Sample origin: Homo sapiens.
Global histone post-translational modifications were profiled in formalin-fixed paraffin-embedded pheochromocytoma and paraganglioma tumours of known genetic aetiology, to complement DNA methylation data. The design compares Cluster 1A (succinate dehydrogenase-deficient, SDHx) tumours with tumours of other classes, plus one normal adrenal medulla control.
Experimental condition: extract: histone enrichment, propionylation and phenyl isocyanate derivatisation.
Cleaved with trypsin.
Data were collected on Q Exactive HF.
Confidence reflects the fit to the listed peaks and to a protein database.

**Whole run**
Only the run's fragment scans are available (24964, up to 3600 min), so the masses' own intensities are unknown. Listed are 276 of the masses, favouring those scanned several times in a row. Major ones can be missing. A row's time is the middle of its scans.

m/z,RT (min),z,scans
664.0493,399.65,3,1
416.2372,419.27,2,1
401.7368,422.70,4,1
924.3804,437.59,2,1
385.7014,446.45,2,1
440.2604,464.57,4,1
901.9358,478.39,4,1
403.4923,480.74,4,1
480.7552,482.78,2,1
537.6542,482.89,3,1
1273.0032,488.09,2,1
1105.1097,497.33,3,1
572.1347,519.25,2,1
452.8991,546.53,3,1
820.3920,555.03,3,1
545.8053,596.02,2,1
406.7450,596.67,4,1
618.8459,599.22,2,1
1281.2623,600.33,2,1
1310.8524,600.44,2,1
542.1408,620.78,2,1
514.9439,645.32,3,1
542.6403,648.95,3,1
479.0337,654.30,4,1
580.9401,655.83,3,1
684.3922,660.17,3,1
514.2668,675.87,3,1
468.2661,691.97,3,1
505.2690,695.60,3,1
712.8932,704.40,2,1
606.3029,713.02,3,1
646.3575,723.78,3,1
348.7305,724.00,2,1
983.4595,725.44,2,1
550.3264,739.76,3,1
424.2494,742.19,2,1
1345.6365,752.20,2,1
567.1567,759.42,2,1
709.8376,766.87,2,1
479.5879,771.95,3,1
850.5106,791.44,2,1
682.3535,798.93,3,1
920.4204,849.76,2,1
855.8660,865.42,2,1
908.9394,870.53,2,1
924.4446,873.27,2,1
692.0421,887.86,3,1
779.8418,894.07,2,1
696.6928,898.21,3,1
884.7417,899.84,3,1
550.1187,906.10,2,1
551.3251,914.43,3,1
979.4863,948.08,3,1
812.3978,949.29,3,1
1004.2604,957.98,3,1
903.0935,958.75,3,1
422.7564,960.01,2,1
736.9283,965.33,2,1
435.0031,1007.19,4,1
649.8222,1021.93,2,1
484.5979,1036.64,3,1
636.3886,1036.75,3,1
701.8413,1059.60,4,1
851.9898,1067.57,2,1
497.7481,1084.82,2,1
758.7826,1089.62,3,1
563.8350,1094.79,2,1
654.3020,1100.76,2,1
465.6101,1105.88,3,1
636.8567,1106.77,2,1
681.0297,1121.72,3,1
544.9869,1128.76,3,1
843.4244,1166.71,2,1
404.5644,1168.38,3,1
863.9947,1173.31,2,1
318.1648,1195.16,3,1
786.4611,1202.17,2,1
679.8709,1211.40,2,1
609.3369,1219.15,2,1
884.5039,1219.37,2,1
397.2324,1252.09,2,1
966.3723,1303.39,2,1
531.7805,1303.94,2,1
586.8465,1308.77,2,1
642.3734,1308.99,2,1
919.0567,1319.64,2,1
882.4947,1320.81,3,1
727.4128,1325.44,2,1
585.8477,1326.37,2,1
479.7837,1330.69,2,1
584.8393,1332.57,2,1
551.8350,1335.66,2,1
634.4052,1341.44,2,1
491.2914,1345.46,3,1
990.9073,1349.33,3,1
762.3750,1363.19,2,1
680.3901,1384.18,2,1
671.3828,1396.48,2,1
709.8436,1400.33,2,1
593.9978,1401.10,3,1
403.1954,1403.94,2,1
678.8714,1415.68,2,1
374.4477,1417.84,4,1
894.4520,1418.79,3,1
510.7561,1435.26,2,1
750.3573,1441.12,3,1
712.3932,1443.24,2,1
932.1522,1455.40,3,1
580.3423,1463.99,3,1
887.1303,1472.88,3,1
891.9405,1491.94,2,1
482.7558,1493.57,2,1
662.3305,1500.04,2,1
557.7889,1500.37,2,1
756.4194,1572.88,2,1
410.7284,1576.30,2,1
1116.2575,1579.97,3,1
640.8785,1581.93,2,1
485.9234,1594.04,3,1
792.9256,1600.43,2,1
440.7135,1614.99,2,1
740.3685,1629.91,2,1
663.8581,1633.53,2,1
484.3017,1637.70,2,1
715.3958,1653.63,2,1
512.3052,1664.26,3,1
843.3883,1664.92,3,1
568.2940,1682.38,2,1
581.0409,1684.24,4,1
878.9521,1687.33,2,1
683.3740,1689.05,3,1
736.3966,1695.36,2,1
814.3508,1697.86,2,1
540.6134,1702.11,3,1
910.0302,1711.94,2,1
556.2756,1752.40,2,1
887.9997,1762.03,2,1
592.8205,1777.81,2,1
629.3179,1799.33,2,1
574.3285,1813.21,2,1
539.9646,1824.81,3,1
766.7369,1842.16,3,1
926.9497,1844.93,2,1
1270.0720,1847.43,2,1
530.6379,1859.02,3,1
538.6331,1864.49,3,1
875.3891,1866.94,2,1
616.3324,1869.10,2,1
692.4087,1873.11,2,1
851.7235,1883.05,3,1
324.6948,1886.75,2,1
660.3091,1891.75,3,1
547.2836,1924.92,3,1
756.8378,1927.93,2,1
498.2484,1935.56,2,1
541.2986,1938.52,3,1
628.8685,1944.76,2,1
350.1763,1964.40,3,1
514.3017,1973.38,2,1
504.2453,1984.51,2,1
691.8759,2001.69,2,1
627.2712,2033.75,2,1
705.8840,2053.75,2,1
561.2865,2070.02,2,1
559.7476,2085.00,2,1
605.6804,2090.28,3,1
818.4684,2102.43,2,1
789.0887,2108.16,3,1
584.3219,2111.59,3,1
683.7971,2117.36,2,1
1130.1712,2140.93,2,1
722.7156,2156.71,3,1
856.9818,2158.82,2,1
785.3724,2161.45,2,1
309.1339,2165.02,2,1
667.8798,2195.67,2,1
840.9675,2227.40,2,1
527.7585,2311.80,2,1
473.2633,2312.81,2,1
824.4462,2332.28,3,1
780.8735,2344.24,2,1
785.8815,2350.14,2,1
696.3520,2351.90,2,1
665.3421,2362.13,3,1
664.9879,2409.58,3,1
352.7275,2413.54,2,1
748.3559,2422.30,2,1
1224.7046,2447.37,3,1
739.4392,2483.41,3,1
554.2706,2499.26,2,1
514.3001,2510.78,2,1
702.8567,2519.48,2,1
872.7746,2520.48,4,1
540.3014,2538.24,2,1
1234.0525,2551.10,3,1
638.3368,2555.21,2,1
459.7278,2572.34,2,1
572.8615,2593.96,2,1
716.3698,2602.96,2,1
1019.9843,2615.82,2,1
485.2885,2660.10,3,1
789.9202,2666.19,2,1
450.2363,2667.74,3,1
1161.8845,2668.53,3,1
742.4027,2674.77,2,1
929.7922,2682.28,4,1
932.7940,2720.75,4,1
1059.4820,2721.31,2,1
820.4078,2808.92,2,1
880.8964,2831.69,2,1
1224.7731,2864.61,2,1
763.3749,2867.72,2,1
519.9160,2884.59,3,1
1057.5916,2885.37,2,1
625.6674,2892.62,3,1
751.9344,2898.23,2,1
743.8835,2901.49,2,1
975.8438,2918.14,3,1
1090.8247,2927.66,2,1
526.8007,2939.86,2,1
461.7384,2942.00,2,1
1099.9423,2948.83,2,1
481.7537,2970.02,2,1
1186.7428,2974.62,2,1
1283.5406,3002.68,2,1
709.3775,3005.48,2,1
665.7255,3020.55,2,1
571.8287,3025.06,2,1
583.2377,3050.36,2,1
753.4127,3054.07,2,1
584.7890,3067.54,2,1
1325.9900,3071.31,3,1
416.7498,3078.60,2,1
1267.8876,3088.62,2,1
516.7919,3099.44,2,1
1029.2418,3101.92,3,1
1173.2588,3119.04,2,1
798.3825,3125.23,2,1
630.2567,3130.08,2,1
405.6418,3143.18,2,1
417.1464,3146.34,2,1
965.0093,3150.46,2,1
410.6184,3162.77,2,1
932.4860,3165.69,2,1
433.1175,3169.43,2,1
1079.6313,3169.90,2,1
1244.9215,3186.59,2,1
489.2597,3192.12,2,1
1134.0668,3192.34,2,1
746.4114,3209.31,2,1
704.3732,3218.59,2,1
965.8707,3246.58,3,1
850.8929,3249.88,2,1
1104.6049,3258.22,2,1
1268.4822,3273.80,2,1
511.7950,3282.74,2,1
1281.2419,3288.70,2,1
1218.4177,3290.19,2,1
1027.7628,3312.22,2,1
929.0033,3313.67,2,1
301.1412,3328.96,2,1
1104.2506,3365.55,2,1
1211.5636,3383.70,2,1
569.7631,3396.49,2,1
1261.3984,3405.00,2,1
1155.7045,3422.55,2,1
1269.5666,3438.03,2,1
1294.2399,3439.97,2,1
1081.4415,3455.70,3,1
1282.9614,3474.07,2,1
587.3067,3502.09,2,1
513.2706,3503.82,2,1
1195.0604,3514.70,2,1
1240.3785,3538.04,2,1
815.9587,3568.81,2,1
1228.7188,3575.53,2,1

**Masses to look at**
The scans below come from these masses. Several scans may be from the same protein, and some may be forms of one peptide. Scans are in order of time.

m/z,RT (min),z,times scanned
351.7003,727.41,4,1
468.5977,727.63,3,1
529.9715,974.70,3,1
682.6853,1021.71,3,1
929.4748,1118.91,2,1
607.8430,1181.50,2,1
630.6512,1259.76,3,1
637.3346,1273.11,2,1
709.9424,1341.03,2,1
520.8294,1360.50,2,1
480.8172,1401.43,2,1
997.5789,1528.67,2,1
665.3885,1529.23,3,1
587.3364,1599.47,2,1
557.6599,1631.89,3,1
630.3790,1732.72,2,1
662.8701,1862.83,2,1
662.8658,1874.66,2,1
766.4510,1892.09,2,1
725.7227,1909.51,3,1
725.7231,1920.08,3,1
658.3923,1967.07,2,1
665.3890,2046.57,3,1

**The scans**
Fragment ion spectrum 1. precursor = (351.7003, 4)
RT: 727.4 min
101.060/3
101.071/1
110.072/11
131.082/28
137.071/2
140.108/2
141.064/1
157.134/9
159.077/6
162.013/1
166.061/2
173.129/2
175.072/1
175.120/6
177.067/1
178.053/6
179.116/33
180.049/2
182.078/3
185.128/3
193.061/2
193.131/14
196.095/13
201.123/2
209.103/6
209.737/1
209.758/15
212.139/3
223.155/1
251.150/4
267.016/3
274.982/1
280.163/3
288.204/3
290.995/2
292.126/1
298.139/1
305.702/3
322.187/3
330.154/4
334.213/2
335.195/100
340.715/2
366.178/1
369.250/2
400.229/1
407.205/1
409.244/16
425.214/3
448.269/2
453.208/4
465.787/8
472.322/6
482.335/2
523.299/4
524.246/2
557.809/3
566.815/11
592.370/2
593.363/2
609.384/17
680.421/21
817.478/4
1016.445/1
Explained peaks: y1 = 175.12, y2 = 288.20, y3 = 472.32, y4 = 609.38, y5 = 680.42, y5^2 = 340.72, y6 = 817.48, y6^2 = 409.24, y7^2 = 465.79, y8^2 = 523.30, y9^2 = 566.82, b2 = 159.08, y9-H2O^2 = 557.81, b2-H2O = 141.06, a2 = 131.08, internal LHA = 322.19, internal DLH = 366.18, internal SDLH = 453.21, imm H = 110.07
Possible identities:
* SALSDLHAHK[+56.0262]LR | 90%
From: Hemoglobin subunit alpha (HBA1, P69905) (or a close relative)

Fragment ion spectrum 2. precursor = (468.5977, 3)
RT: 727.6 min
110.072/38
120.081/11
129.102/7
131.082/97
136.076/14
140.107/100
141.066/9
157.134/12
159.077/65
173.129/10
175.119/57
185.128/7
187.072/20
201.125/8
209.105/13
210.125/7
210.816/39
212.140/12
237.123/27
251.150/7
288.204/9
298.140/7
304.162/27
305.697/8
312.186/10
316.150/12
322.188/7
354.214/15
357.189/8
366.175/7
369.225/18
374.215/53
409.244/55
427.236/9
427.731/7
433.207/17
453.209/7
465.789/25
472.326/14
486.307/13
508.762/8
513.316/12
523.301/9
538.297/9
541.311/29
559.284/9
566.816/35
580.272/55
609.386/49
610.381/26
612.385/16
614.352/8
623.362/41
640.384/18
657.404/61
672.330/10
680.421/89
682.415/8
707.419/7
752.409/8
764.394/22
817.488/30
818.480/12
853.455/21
Same neutral mass as scan 1, in a different charge state and at about the same time. The peaks in common include that scan's y3, y4, y5, y6, y6^2, y7^2, y8^2 and y9^2.
Explained peaks: y1 = 175.12, y2 = 288.20, y3 = 472.33, y4 = 609.39, y5 = 680.42, y6 = 817.49, y6^2 = 409.24, y7^2 = 465.79, y8^2 = 523.30, y9^2 = 566.82, y10^2 = 623.36, b2 = 159.08, y10-H2O^2 = 614.35, b2-H2O = 141.07, a2 = 131.08, internal AL-CO = 157.13, internal LS-CO = 173.13, internal AL = 185.13, internal LS = 201.13, internal HA = 209.11, internal LH = 251.15, internal LSD-H2O = 298.14, internal LSD = 316.15, internal HK[+56.0262] = 322.19, internal SDLH = 453.21, imm H = 110.07
Possible identities:
* SALSDLHAHK[+56.0262]LR | 90%
From: Hemoglobin subunit alpha (HBA1, P69905) (or a close relative)

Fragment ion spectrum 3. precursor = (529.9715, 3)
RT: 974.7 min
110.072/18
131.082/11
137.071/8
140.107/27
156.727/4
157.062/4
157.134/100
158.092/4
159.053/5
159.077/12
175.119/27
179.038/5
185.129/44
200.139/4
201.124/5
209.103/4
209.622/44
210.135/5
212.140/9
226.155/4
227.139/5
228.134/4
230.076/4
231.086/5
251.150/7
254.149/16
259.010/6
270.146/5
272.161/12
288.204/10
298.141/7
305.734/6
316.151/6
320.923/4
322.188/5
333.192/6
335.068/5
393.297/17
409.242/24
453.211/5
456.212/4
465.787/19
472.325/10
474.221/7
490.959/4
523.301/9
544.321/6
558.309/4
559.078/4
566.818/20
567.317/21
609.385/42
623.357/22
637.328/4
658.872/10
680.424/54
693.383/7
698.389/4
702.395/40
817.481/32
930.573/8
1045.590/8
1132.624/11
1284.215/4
Compared with scan 1, the neutral mass is about 184.12 Da heavier. Recurring here: scan 1's y3, y4, y5, y6, y6^2, y7^2, y8^2 and y9^2.
Explained peaks: y1 = 175.12, y2 = 288.20, y3 = 472.33, y4 = 609.39, y5 = 680.42, y6 = 817.48, y6^2 = 409.24, y7 = 930.57, y7^2 = 465.79, y8 = 1045.59, y8^2 = 523.30, y9 = 1132.62, y9^2 = 566.82, y10^2 = 623.36, y11^2 = 658.87, y12^2 = 702.40, b2 = 185.13, b3 = 272.16, y1-NH3 = 158.09, y9-NH3^2 = 558.31, y12-H2O^2 = 693.38, b3-H2O = 254.15, b13-H2O^2 = 698.39, a2 = 157.13, internal SA-CO = 131.08, internal SA = 159.08, internal LS = 201.12, internal HA = 209.10, internal LH = 251.15, internal LSD-H2O = 298.14, internal LSD = 316.15, internal HK[+56.0262] = 322.19, internal SDLH = 453.21, imm H = 110.07, y9^2 isotope = 567.32
Possible identities:
* ALSALSDLHAHK[+56.0262]LR | 90%
From: Hemoglobin subunit alpha (HBA1, P69905) (or a close relative)

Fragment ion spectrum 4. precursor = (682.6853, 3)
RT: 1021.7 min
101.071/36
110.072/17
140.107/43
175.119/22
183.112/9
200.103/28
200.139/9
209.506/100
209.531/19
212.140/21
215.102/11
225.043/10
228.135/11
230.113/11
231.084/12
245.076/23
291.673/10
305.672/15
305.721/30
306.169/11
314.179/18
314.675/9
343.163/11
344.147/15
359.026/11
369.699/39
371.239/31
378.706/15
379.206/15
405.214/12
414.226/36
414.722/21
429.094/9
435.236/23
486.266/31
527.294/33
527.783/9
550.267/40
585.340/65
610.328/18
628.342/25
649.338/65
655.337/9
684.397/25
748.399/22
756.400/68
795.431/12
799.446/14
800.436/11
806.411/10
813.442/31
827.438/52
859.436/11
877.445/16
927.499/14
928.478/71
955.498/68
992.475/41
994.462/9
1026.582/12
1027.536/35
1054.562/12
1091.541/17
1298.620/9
Explained peaks: y1 = 175.12, y3 = 435.24, y4 = 550.27, y5 = 649.34, y6 = 748.40, y7 = 877.45, y8 = 992.48, y9 = 1091.54, b4 = 527.29, b5 = 628.34, b5^2 = 314.68, b6 = 756.40, b6^2 = 378.71, b7 = 827.44, b7^2 = 414.23, b8 = 955.50, b9 = 1054.56, b9^2 = 527.78, b11 = 1298.62, b14^2 = 806.41, y3-CH4SO = 371.24, y4-CH4SO = 486.27, y5-CH4SO = 585.34, y7-CH4SO = 813.44, y7-H2O = 859.44, y8-CH4SO = 928.48, y9-CH4SO = 1027.54, b5-H2O = 610.33, b5-H2O^2 = 305.67, b6-H2O^2 = 369.70, b7-H2O^2 = 405.21, a7 = 799.45, a8 = 927.50, internal QA = 200.10, internal QV-CO = 200.14, internal VD = 215.10, internal QV = 228.14, internal TQ = 230.11, internal DE = 245.08, internal QVD = 343.16, internal VDE = 344.15, imm Q = 101.07
Possible identities:
* RLQQ[+0.9840]TQAQVDEVVDIM[+15.9949]R | 55%
* RLQ[+0.9840]QTQAQVDEVVDIM[+15.9949]R | 40%
Localization is not certain.
From: Vesicle-associated membrane protein 2 (VAMP2, P63027)

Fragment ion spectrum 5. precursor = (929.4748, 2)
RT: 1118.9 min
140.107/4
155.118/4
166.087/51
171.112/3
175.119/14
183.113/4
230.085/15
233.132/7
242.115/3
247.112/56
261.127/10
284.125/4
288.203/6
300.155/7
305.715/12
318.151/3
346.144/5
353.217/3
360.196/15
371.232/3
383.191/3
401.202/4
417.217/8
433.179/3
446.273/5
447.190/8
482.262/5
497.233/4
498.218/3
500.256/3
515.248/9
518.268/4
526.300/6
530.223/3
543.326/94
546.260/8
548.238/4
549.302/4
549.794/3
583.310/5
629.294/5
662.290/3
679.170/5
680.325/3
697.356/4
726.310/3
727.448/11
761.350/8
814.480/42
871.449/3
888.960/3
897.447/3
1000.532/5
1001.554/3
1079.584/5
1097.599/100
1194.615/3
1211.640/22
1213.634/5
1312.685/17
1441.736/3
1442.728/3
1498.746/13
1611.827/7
Explained peaks: y1 = 175.12, y2 = 288.20, y4 = 446.27, y5 = 543.33, y6 = 727.45, y7 = 814.48, y10 = 1097.60, y10^2 = 549.30, y11 = 1211.64, y12 = 1312.69, y13 = 1441.74, y14 = 1498.75, y15 = 1611.83, b2 = 247.11, b3 = 360.20, b4 = 417.22, b5 = 546.26, b7 = 761.35, y5-NH3 = 526.30, y10-H2O = 1079.58, y11-NH3 = 1194.62, b2-CH4SO = 183.11, b4-CH4SO = 353.22, b5-CH4SO = 482.26, b6-CH4SO = 583.31, b6-H2O = 629.29, b7-CH4SO = 697.36, a5 = 518.27, internal LG = 171.11, internal M[+15.9949]L-CO = 233.13, internal M[+15.9949]L = 261.13, internal PAD = 284.13, internal LGE = 300.16, internal M[+15.9949]LG = 318.15, internal LGET = 401.20, internal M[+15.9949]LGE = 447.19, y13 isotope = 1442.73
Possible identities:
* VM[+15.9949]LGETNPADSK[+56.0262]PGTIR | 90%
From: Nucleoside diphosphate kinase A (NME1, P15531) (or a close relative)

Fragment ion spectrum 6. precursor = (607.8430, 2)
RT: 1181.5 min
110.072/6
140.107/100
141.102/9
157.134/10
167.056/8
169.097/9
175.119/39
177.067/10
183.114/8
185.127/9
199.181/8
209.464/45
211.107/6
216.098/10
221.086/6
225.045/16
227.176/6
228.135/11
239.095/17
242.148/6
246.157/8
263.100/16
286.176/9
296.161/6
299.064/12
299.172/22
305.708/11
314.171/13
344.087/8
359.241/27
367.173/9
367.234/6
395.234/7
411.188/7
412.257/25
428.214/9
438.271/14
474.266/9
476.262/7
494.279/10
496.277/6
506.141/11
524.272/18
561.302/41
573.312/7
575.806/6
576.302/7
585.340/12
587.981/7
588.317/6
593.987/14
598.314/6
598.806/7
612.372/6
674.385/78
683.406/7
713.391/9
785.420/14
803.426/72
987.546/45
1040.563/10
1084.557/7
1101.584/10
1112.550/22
Explained peaks: y1 = 175.12, y2 = 246.16, y3 = 359.24, y4 = 474.27, y5 = 561.30, y6 = 674.39, y7 = 803.43, y8 = 987.55, y8^2 = 494.28, y9 = 1101.58, b2 = 228.14, b3 = 412.26, b9 = 1040.56, y7-H2O = 785.42, y9-NH3 = 1084.56, b2-NH3 = 211.11, b3-NH3 = 395.23, b4-NH3 = 524.27, b8-H2O^2 = 476.26, internal LA-CO = 157.13, internal LA = 185.13, internal K[+56.0262]E-CO = 286.18, internal K[+56.0262]E-H2O = 296.16, internal NK[+56.0262] = 299.17, internal K[+56.0262]E = 314.17, internal NK[+56.0262]E = 428.21
Possible identities:
* INK[+56.0262]ELSDLAR | 90%
From: Ubiquitin-conjugating enzyme E2 D3 (UBE2D3, P61077)

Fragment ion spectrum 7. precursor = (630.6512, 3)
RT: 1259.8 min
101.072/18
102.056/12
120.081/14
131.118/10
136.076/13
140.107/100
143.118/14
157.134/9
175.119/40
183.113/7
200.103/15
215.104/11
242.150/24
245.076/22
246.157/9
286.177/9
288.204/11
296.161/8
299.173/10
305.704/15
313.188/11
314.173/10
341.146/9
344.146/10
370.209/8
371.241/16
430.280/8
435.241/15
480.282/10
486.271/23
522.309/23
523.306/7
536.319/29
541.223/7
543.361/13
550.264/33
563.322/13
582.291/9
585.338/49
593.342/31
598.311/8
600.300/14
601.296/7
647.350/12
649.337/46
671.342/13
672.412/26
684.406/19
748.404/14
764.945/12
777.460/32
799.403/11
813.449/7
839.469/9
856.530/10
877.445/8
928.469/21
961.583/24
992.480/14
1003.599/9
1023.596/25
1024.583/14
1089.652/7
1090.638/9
Explained peaks: y1 = 175.12, y3 = 435.24, y4 = 550.26, y5 = 649.34, y6 = 748.40, y7 = 877.45, y8 = 992.48, b2 = 242.15, b3 = 370.21, b5 = 600.30, b6 = 671.34, b7 = 799.40, y3-CH4SO = 371.24, y4-CH4SO = 486.27, y5-CH4SO = 585.34, y6-CH4SO = 684.41, y7-CH4SO = 813.45, y8-CH4SO = 928.47, y10-H2O^2 = 601.30, b5-H2O = 582.29, internal AQV = 299.17, internal VVD = 314.17, internal VDE = 344.15, imm Q = 101.07, imm E = 102.06
Possible identities:
* LQQTQ[+0.9840]AQVDEVVDIM[+15.9949]R | 90%
From: Vesicle-associated membrane protein 2 (VAMP2, P63027)

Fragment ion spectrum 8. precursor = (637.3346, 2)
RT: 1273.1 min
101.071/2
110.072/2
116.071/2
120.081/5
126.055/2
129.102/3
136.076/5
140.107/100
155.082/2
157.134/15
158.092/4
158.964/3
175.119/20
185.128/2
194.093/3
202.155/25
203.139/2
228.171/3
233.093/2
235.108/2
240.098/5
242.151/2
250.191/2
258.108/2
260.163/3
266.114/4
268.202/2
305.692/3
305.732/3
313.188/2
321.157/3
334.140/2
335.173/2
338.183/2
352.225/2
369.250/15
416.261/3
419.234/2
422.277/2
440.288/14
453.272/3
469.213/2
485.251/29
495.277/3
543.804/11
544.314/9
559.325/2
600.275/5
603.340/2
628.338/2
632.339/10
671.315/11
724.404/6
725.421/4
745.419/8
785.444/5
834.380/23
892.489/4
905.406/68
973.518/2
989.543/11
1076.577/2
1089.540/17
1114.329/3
Explained peaks: y1 = 175.12, y2 = 338.18, y3 = 485.25, y4 = 600.28, y5 = 671.32, y6 = 834.38, y8 = 1089.54, b2 = 369.25, b3 = 440.29, y1-NH3 = 158.09, y2-NH3 = 321.16, b2-NH3 = 352.23, b3-H2O = 422.28, a1 = 157.13, internal AY = 235.11, internal ADF = 334.14, imm F = 120.08, imm Y = 136.08
Possible identities:
* K[+56.0262]K[+56.0262]AYADFYR | 70%
* [+56.0262]-KK[+56.0262]AYADFYR | 15%
Localization is not certain.
From: Cytochrome c oxidase subunit 6C (COX6C, P09669)

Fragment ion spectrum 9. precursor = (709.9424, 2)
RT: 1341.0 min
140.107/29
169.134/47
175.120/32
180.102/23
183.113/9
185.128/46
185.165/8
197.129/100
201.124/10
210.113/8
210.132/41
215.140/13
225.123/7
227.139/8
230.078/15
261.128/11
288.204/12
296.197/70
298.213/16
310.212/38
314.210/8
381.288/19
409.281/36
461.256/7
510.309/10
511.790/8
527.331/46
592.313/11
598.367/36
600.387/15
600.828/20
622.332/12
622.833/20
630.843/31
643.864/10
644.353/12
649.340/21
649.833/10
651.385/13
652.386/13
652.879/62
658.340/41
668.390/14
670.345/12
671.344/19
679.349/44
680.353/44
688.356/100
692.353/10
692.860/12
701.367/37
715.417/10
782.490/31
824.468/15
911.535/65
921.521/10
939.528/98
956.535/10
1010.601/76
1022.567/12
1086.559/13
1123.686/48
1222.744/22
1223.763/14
Explained peaks: y1 = 175.12, y4 = 527.33, y5 = 598.37, y6 = 782.49, y7 = 911.54, y8 = 1010.60, y9 = 1123.69, y10 = 1222.74, b2 = 197.13, b3 = 296.20, b4 = 409.28, y4-NH3 = 510.31, a2 = 169.13, a4 = 381.29, internal PVI = 310.21
Possible identities:
* VPVIVEK[+56.0262]APK[+56.0262]AR | 90%
From: Gamma-aminobutyric acid receptor-associated protein-like 1 (GABARAPL1, Q9H0R8) (or a close relative)

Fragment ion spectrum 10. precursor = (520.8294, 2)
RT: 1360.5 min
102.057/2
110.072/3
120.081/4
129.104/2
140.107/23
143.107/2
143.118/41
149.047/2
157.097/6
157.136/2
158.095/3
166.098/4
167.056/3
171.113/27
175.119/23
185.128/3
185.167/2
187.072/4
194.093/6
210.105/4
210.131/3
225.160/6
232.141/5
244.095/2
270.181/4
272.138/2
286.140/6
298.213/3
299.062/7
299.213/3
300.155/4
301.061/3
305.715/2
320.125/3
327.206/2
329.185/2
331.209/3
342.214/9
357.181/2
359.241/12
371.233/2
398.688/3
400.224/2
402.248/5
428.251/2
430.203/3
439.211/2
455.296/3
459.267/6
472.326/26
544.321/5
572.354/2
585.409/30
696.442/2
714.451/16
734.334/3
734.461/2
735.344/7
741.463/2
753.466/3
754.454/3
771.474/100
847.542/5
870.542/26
Explained peaks: y1 = 175.12, y2 = 359.24, y3 = 472.33, y4 = 585.41, y5 = 714.45, y6 = 771.47, y7 = 870.54, b2 = 171.11, b3 = 270.18, b4 = 327.21, y1-NH3 = 158.10, y2-NH3 = 342.21, y3-NH3 = 455.30, y5-H2O = 696.44, y6-H2O = 753.47, y6-NH3 = 754.45, a2 = 143.12, internal VG-CO = 129.10, internal VG = 157.10, internal GE = 187.07, internal VGE = 286.14, internal IK[+56.0262] = 298.21, internal GEI = 300.16, imm E = 102.06
Possible identities:
* GLVGEIIK[+56.0262]R | 90%
From: Nucleoside diphosphate kinase A (NME1, P15531) (or a close relative)

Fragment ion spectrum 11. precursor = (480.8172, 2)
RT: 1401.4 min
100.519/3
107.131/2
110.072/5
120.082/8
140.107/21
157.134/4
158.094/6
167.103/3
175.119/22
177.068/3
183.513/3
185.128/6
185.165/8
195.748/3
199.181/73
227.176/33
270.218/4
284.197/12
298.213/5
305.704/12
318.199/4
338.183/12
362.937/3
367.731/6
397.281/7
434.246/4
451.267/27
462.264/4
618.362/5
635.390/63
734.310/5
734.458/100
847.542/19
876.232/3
Explained peaks: y1 = 175.12, y2 = 338.18, y3 = 451.27, y4 = 635.39, y4^2 = 318.20, y5 = 734.46, y5^2 = 367.73, y6 = 847.54, b2 = 227.18, y1-NH3 = 158.09, y4-NH3 = 618.36, a2 = 199.18, internal K[+56.0262]L-CO = 270.22, internal VK[+56.0262] = 284.20, internal K[+56.0262]L = 298.21, internal LVK[+56.0262] = 397.28
Possible identities:
* LLVK[+56.0262]LYR | 90%
From: Large ribosomal subunit protein eL18 (RPL18, Q07020) (or a close relative)

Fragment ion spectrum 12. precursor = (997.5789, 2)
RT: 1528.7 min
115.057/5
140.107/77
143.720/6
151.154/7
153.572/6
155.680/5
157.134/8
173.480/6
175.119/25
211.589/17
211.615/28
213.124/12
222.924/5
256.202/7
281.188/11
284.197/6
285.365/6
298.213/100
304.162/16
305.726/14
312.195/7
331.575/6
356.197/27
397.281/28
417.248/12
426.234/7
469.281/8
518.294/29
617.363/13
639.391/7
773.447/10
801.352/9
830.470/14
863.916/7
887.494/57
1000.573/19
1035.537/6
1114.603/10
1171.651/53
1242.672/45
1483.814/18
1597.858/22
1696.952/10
Explained peaks: y1 = 175.12, y2 = 304.16, y3 = 417.25, y4 = 518.29, y5 = 617.36, y7 = 773.45, y8 = 830.47, y9 = 887.49, y10 = 1000.57, y11 = 1114.60, y12 = 1171.65, y13 = 1242.67, y15 = 1483.81, y16 = 1597.86, y17 = 1696.95, b2 = 298.21, b3 = 397.28, b2-NH3 = 281.19, internal K[+56.0262]V-CO = 256.20, internal K[+56.0262]V = 284.20
Possible identities:
* IK[+56.0262]VNGK[+56.0262]AGNLGGGVVTIER | 90%
From: Large ribosomal subunit protein eL22 (RPL22, P35268)

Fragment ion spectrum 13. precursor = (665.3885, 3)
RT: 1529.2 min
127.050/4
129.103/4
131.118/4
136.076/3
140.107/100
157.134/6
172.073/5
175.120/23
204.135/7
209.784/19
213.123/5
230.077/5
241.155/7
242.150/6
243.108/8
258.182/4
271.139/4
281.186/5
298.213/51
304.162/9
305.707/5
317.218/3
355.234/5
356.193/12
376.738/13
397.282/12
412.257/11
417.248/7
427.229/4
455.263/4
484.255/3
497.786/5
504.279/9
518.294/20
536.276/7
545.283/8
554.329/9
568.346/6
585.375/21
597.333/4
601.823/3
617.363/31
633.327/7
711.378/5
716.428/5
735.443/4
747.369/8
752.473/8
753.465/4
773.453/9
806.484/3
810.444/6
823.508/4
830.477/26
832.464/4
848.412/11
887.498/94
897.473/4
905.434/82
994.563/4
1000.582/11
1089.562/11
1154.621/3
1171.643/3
Same neutral mass as scan 12, at another charge. Shared peaks include scan 12's y3, y4, y5, y7, y8, y9, y10 and y12.
Explained peaks: y1 = 175.12, y2 = 304.16, y3 = 417.25, y4 = 518.29, y5 = 617.36, y6 = 716.43, y7 = 773.45, y8 = 830.48, y9 = 887.50, y10 = 1000.58, y12 = 1171.64, b2 = 298.21, b3 = 397.28, b5 = 568.35, b6 = 752.47, b6^2 = 376.74, b7 = 823.51, b7^2 = 412.26, b9 = 994.56, b9^2 = 497.79, b10^2 = 554.33, y12-NH3 = 1154.62, b2-NH3 = 281.19, b6-NH3 = 735.44, b7-NH3 = 806.48, internal NG = 172.07, internal GK[+56.0262] = 242.15, internal AGN = 243.11, internal VNG = 271.14, internal NGK[+56.0262] = 356.19, internal NGK[+56.0262]A = 427.23, internal K[+56.0262]VNG = 455.26
Possible identities:
* IK[+56.0262]VNGK[+56.0262]AGNLGGGVVTIER | 80%
* none of these | 20%
From: Large ribosomal subunit protein eL22 (RPL22, P35268), if the peptide is right

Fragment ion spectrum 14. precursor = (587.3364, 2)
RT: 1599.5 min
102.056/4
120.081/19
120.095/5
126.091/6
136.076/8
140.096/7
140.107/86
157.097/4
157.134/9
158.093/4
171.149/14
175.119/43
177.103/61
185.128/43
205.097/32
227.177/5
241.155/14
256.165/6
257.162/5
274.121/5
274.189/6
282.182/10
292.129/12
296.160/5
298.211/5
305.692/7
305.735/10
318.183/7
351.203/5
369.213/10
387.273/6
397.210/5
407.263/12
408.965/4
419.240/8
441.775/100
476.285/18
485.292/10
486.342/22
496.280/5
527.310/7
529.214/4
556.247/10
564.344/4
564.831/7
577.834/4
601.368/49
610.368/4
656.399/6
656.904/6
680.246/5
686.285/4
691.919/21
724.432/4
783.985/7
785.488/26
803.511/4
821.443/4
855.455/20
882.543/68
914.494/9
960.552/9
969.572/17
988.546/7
Explained peaks: y1 = 175.12, y2 = 274.19, y3 = 387.27, y4 = 486.34, y5 = 601.37, y6 = 785.49, y7 = 882.54, y7^2 = 441.78, y8 = 969.57, y8^2 = 485.29, b2 = 205.10, b3 = 292.13, y1-NH3 = 158.09, y2-NH3 = 257.16, y8-H2O^2 = 476.29, b3-H2O = 274.12, a2 = 177.10, internal PK[+56.0262] = 282.18, internal SPK[+56.0262]-H2O = 351.20, internal SPK[+56.0262] = 369.21, internal PK[+56.0262]D = 397.21, internal PK[+56.0262]DV = 496.28, imm F = 120.08
Possible identities:
* GFSPK[+56.0262]DVLVR | 90%
From: Immunoglobulin alpha-2 heavy chain (P0DOX2) (or a close relative)

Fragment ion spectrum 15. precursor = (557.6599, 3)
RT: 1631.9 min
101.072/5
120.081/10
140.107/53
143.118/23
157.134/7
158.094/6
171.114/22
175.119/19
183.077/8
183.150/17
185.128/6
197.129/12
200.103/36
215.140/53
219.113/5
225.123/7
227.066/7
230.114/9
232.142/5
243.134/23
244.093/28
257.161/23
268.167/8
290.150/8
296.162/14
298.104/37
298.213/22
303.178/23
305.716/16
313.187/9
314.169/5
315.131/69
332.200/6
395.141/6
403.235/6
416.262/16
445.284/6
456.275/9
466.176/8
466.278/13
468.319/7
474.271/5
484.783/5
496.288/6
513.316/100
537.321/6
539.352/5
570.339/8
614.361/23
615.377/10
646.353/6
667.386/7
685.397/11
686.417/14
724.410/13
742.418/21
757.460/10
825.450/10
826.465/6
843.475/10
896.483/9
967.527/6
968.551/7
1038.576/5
Explained peaks: y1 = 175.12, y2 = 232.14, y3 = 303.18, y4 = 416.26, y5 = 513.32, y5^2 = 257.16, y6 = 614.36, y7 = 685.40, y8 = 742.42, y9 = 843.48, b2 = 171.11, b4 = 468.32, b5 = 615.38, b6 = 686.42, b7 = 757.46, y1-NH3 = 158.09, y5-NH3 = 496.29, y7-H2O = 667.39, y8-H2O = 724.41, y9-H2O = 825.45, y10-H2O = 896.48, y11-H2O = 967.53, y12-H2O = 1038.58, b9-H2O^2 = 456.28, b10-H2O = 968.55, b10-H2O^2 = 484.78, a2 = 143.12, internal IA-CO = 157.13, internal IA = 185.13, internal FA = 219.11, internal ATG = 230.11, internal FAA = 290.15, internal LK[+56.0262] = 298.21, internal K[+56.0262]FA = 403.24, internal LK[+56.0262]F = 445.28, internal K[+56.0262]FAA = 474.27, imm F = 120.08
Possible identities:
* AVLK[+56.0262]FAAATGATPIAGR | 90%
From: Small ribosomal subunit protein uS2B (RPSA2, A0A8I5KQE6) (or a close relative)

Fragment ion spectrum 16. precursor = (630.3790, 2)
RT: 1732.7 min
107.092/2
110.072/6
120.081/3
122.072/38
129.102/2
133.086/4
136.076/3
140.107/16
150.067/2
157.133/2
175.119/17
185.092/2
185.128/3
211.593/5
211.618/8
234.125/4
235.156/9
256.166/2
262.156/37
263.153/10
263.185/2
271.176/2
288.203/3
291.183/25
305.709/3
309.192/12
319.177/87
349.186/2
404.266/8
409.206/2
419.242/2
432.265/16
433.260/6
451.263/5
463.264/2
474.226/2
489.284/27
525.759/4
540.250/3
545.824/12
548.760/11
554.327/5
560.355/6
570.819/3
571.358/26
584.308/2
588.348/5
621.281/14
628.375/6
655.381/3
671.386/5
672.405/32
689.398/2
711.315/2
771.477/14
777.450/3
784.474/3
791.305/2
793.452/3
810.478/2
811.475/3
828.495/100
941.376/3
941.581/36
Explained peaks: y1 = 175.12, y2 = 262.16, y3 = 319.18, y4 = 432.27, b5 = 628.38, b7 = 828.50, b8 = 941.58, b7-H2O = 810.48, b7-NH3 = 811.48, internal K[+56.0262]A = 256.17
Possible identities:
* KLK[+56.0262]AMSLLGSR | 25%
* none of these | 75%
From: Probable helicase senataxin (SETX, Q7Z333), if the peptide is right

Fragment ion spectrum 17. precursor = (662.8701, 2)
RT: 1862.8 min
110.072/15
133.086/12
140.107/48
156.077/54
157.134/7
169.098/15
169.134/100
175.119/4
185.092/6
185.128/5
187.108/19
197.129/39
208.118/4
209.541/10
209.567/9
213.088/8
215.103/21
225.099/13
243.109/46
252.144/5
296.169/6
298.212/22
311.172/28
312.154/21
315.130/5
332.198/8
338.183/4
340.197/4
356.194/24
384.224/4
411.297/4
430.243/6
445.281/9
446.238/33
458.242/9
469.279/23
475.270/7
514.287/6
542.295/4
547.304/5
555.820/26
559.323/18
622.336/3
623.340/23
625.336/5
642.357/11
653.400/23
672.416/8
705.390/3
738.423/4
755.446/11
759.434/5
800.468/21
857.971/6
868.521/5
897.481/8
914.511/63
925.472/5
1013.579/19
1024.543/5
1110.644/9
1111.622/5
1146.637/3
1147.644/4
Explained peaks: y1 = 156.08, y2 = 243.11, y3 = 356.19, y4 = 469.28, y5 = 653.40, y6 = 800.47, y7 = 914.51, y8 = 1013.58, y9^2 = 555.82, b2 = 215.10, b3 = 312.15, y2-H2O = 225.10, y3-H2O = 338.18, y7-NH3 = 897.48, y9-NH3^2 = 547.30, a2 = 187.11, internal PV-CO = 169.13, internal DP-CO = 185.09, internal PV = 197.13, internal DP = 213.09, internal K[+56.0262]L = 298.21, internal PVN = 311.17, internal FK[+56.0262] = 332.20, internal K[+56.0262]LL = 411.30, internal FK[+56.0262]L = 445.28, internal NFK[+56.0262] = 446.24, internal PVNF = 458.24, internal NFK[+56.0262]L = 559.32, internal PVNFK[+56.0262]L = 755.45, imm H = 110.07
Possible identities:
* VDPVNFK[+56.0262]LLSH | 90%
From: Hemoglobin subunit alpha (HBA1, P69905) (or a close relative)

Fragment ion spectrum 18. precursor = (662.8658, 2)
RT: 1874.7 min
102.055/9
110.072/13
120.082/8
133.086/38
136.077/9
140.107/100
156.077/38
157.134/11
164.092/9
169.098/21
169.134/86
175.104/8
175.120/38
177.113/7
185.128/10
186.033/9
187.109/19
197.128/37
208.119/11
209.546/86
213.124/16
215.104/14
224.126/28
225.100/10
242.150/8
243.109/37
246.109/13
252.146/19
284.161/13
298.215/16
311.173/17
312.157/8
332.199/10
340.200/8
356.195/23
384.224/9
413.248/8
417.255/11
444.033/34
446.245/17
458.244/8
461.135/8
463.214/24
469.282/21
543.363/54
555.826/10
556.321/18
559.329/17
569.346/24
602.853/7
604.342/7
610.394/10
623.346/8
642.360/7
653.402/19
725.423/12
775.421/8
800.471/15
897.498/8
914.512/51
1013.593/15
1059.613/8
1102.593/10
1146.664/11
The same precursor as scan 17, but 12 min later. The peaks in common include that scan's y2, y3, y4, y5, y6, y7, y8 and y9^2.
Explained peaks: y1 = 156.08, y2 = 243.11, y3 = 356.20, y4 = 469.28, y5 = 653.40, y6 = 800.47, y7 = 914.51, y8 = 1013.59, y9^2 = 555.83, b2 = 215.10, b3 = 312.16, y2-H2O = 225.10, y7-NH3 = 897.50, a2 = 187.11, a3 = 284.16, internal PVN = 311.17, internal NFK[+56.0262] = 446.25, internal PVNF = 458.24, internal NFK[+56.0262]L = 559.33, internal PVNFK[+56.0262] = 642.36, imm H = 110.07, imm F = 120.08
Possible identities:
* VDPVNFK[+56.0262]LLSH | 90%
From: Hemoglobin subunit alpha (HBA1, P69905) (or a close relative)

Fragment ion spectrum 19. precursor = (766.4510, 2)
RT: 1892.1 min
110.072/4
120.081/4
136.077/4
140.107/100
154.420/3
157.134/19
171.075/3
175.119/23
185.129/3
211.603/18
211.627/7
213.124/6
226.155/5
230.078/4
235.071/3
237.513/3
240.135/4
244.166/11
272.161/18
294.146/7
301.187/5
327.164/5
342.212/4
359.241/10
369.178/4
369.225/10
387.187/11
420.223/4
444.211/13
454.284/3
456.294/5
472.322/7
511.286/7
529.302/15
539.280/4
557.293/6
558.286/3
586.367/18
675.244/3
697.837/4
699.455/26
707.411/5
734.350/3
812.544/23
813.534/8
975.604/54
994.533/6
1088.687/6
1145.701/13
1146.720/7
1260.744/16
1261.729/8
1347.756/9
Explained peaks: y1 = 175.12, y2 = 359.24, y3 = 472.32, y4 = 586.37, y5 = 699.46, y6 = 812.54, y7 = 975.60, y8 = 1088.69, y9 = 1145.70, y10 = 1260.74, y11 = 1347.76, b2 = 272.16, b3 = 387.19, b4 = 444.21, b5 = 557.29, y2-NH3 = 342.21, b3-H2O = 369.18, b5-H2O = 539.28, a1 = 157.13, a2 = 244.17, a5 = 529.30, imm Y = 136.08
Possible identities:
* K[+56.0262]SDGIYIINLK[+56.0262]R | 80%
* [+56.0262]-KSDGIYIINLK[+56.0262]R | 10%
Localization is not certain.
From: Small ribosomal subunit protein uS2B (RPSA2, A0A8I5KQE6) (or a close relative)

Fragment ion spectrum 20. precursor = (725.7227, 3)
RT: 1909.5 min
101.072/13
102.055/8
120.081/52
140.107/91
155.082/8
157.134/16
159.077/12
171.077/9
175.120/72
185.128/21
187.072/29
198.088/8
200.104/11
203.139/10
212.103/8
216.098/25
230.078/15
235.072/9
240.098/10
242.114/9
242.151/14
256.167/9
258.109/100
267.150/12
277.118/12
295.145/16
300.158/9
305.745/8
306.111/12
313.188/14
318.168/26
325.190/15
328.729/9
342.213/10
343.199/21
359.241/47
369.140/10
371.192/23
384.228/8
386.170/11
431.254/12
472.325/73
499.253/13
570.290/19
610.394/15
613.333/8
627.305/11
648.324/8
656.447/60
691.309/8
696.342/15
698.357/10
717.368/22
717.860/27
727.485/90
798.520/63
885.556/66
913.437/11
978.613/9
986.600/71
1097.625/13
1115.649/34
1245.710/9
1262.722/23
Explained peaks: y1 = 175.12, y2 = 359.24, y3 = 472.33, y4 = 656.45, y4^2 = 328.73, y5 = 727.49, y6 = 798.52, y7 = 885.56, y8 = 986.60, y9 = 1115.65, y10 = 1262.72, b2 = 187.07, b3 = 258.11, b4 = 371.19, b5 = 499.25, b6 = 570.29, b7 = 627.31, b8 = 698.36, b10 = 913.44, y2-NH3 = 342.21, y9-H2O = 1097.63, b3-H2O = 240.10, a2 = 159.08, a4 = 343.20, internal AL-CO = 157.13, internal AL = 185.13, internal SQ-H2O = 198.09, internal QA = 200.10, internal SQ = 216.10, internal LQ = 242.15, internal AK[+56.0262] = 256.17, internal FE = 277.12, internal DAL = 300.16, internal ALQ = 313.19, internal ALQA = 384.23, imm Q = 101.07, imm E = 102.06, imm F = 120.08
Possible identities:
* ADALQAGASQFETSAAK[+56.0262]LK[+56.0262]R | 90%
From: Vesicle-associated membrane protein 2 (VAMP2, P63027) (or a close relative)

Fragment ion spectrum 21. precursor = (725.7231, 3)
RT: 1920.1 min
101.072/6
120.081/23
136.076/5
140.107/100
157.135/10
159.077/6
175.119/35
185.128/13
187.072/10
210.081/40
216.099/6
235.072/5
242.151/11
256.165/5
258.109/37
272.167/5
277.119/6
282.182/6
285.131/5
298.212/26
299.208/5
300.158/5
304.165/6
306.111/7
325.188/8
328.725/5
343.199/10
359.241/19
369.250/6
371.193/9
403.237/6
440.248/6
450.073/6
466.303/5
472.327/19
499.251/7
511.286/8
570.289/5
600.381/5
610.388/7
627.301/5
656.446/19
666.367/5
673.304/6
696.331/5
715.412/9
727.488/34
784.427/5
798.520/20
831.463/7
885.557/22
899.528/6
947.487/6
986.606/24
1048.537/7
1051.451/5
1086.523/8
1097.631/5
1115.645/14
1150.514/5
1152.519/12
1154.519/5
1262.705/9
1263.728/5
Same precursor as scan 20, but 11 min later. Recurring here: that scan's y4, y4^2, y5, y6, y7, y8, y9 and y10.
Explained peaks: y1 = 175.12, y2 = 359.24, y3 = 472.33, y4 = 656.45, y4^2 = 328.73, y5 = 727.49, y6 = 798.52, y7 = 885.56, y8 = 986.61, y9 = 1115.65, y10 = 1262.71, b2 = 187.07, b3 = 258.11, b4 = 371.19, b5 = 499.25, b6 = 570.29, y9-H2O = 1097.63, a2 = 159.08, a4 = 343.20, internal AL-CO = 157.14, internal AL = 185.13, internal SQ = 216.10, internal LQ = 242.15, internal AK[+56.0262] = 256.17, internal FE = 277.12, internal K[+56.0262]L = 298.21, internal DAL = 300.16, internal AK[+56.0262]L = 369.25, imm Q = 101.07, imm F = 120.08
Possible identities:
* ADALQAGASQFETSAAK[+56.0262]LK[+56.0262]R | 90%
From: Vesicle-associated membrane protein 2 (VAMP2, P63027) (or a close relative)

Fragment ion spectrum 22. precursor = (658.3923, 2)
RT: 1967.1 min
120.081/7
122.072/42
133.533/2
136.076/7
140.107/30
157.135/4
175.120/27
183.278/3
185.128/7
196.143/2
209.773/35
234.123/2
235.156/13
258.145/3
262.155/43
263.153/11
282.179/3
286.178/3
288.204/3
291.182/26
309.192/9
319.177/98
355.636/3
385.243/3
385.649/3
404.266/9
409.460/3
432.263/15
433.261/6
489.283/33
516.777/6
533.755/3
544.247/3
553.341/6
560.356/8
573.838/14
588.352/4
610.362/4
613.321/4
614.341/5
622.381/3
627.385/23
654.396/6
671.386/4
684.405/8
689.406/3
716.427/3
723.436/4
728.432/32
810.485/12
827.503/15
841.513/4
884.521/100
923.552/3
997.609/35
Explained peaks: y1 = 175.12, y2 = 262.16, y3 = 319.18, y4 = 432.26, b1 = 185.13, b5 = 684.41, b7 = 884.52, b8 = 997.61, a1 = 157.14, internal LGS = 258.15
Possible identities:
* [+56.0262]-KLK[+56.0262]AMSLLGSR | 45%
* K[+56.0262]LK[+56.0262]AMSLLGSR | 15%
* none of these | 40%
Localization is not certain.
From: Probable helicase senataxin (SETX, Q7Z333), if the peptide is right

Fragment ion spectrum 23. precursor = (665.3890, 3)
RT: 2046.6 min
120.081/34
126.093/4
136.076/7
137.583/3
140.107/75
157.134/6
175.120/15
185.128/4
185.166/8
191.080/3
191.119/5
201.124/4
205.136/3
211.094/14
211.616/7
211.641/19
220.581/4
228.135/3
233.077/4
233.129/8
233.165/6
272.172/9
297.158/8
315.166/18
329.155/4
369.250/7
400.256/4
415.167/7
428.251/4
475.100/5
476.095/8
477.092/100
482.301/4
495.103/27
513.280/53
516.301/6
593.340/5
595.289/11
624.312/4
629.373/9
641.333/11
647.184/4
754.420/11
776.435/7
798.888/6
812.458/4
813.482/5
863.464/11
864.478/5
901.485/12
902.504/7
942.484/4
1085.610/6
Explained peaks: y1 = 175.12, y2 = 272.17, y5 = 513.28, y6 = 641.33, y7 = 754.42, y8 = 901.49, y9 = 1085.61, b2 = 201.12, b3 = 315.17, b4 = 428.25, y6-NH3 = 624.31, b3-H2O = 297.16, a4 = 400.26, internal PTVK[+56.0262] = 482.30, internal PTVK[+56.0262]K[+56.0262]F = 813.48, imm F = 120.08
Possible identities:
* ISNLPTVK[+56.0262]K[+56.0262]FLQPGSPR | 85%
* none of these | 15%
From: Glutathione S-transferase A1 (GSTA1, P08263) (or a close relative)

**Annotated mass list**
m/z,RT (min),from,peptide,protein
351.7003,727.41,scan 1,SALSDLHAHK[+56.0262]LR,HBA1 (or a close relative)
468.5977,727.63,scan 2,SALSDLHAHK[+56.0262]LR,HBA1 (or a close relative)
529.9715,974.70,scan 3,ALSALSDLHAHK[+56.0262]LR,HBA1 (or a close relative)
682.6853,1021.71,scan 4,RLQQ[+0.9840]TQAQVDEVVDIM[+15.9949]R (site uncertain),VAMP2
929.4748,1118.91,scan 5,VM[+15.9949]LGETNPADSK[+56.0262]PGTIR,NME1 (or a close relative)
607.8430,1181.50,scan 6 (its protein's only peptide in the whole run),INK[+56.0262]ELSDLAR,UBE2D3 (rests on one peptide)
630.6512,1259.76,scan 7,LQQTQ[+0.9840]AQVDEVVDIM[+15.9949]R,VAMP2
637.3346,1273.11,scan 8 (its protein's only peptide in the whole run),K[+56.0262]K[+56.0262]AYADFYR (site uncertain),COX6C (rests on one peptide)
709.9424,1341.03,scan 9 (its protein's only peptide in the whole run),VPVIVEK[+56.0262]APK[+56.0262]AR,GABARAPL1 (or a close relative) (rests on one peptide)
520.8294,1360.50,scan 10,GLVGEIIK[+56.0262]R,NME1 (or a close relative)
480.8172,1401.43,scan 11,LLVK[+56.0262]LYR,RPL18 (or a close relative)
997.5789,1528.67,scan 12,IK[+56.0262]VNGK[+56.0262]AGNLGGGVVTIER,RPL22
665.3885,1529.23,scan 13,IK[+56.0262]VNGK[+56.0262]AGNLGGGVVTIER (uncertain),"RPL22, if the peptide is right"
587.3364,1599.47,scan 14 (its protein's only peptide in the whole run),GFSPK[+56.0262]DVLVR,Immunoglobulin alpha-2 heavy chain (P0DOX2) (or a close relative) (rests on one peptide)
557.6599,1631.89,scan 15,AVLK[+56.0262]FAAATGATPIAGR,RPSA2 (or a close relative)
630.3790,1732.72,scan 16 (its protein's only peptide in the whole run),KLK[+56.0262]AMSLLGSR (only a guess),"SETX, if the peptide is right (rests on one peptide)"
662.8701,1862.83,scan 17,VDPVNFK[+56.0262]LLSH,HBA1 (or a close relative)
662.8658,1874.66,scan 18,VDPVNFK[+56.0262]LLSH,HBA1 (or a close relative)
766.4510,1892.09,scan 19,K[+56.0262]SDGIYIINLK[+56.0262]R (site uncertain),RPSA2 (or a close relative)
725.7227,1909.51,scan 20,ADALQAGASQFETSAAK[+56.0262]LK[+56.0262]R,VAMP2 (or a close relative)
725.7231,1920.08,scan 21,ADALQAGASQFETSAAK[+56.0262]LK[+56.0262]R,VAMP2 (or a close relative)
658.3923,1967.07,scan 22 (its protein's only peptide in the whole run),[+56.0262]-KLK[+56.0262]AMSLLGSR (only a guess),"SETX, if the peptide is right (rests on one peptide)"
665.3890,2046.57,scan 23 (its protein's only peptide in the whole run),ISNLPTVK[+56.0262]K[+56.0262]FLQPGSPR,GSTA1 (or a close relative) (rests on one peptide)

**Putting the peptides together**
- Scans 1, 2, 3, 17 and 18: 3 peptides of Hemoglobin subunit alpha (HBA1, P69905). These scans cover residues 80-104 of its 142 residues. 1 of the peptides could also come from a close relative.
- Scans 4, 7, 20 and 21: 3 peptides of Vesicle-associated membrane protein 2 (VAMP2, P63027). These scans cover residues 31-47 and 67-86 of its 116 residues. 1 of the peptides could also come from a close relative.
- Scans 5 and 10: 2 peptides of Nucleoside diphosphate kinase A (NME1, P15531). These scans cover residues 19-27 and 89-105 of its 152 residues. Each could also come from a close relative.
- Scans 15 and 19: 2 peptides of Small ribosomal subunit protein uS2B (RPSA2, A0A8I5KQE6). These scans cover residues 42-53 and 86-102 of its 295 residues. Each could also come from a close relative.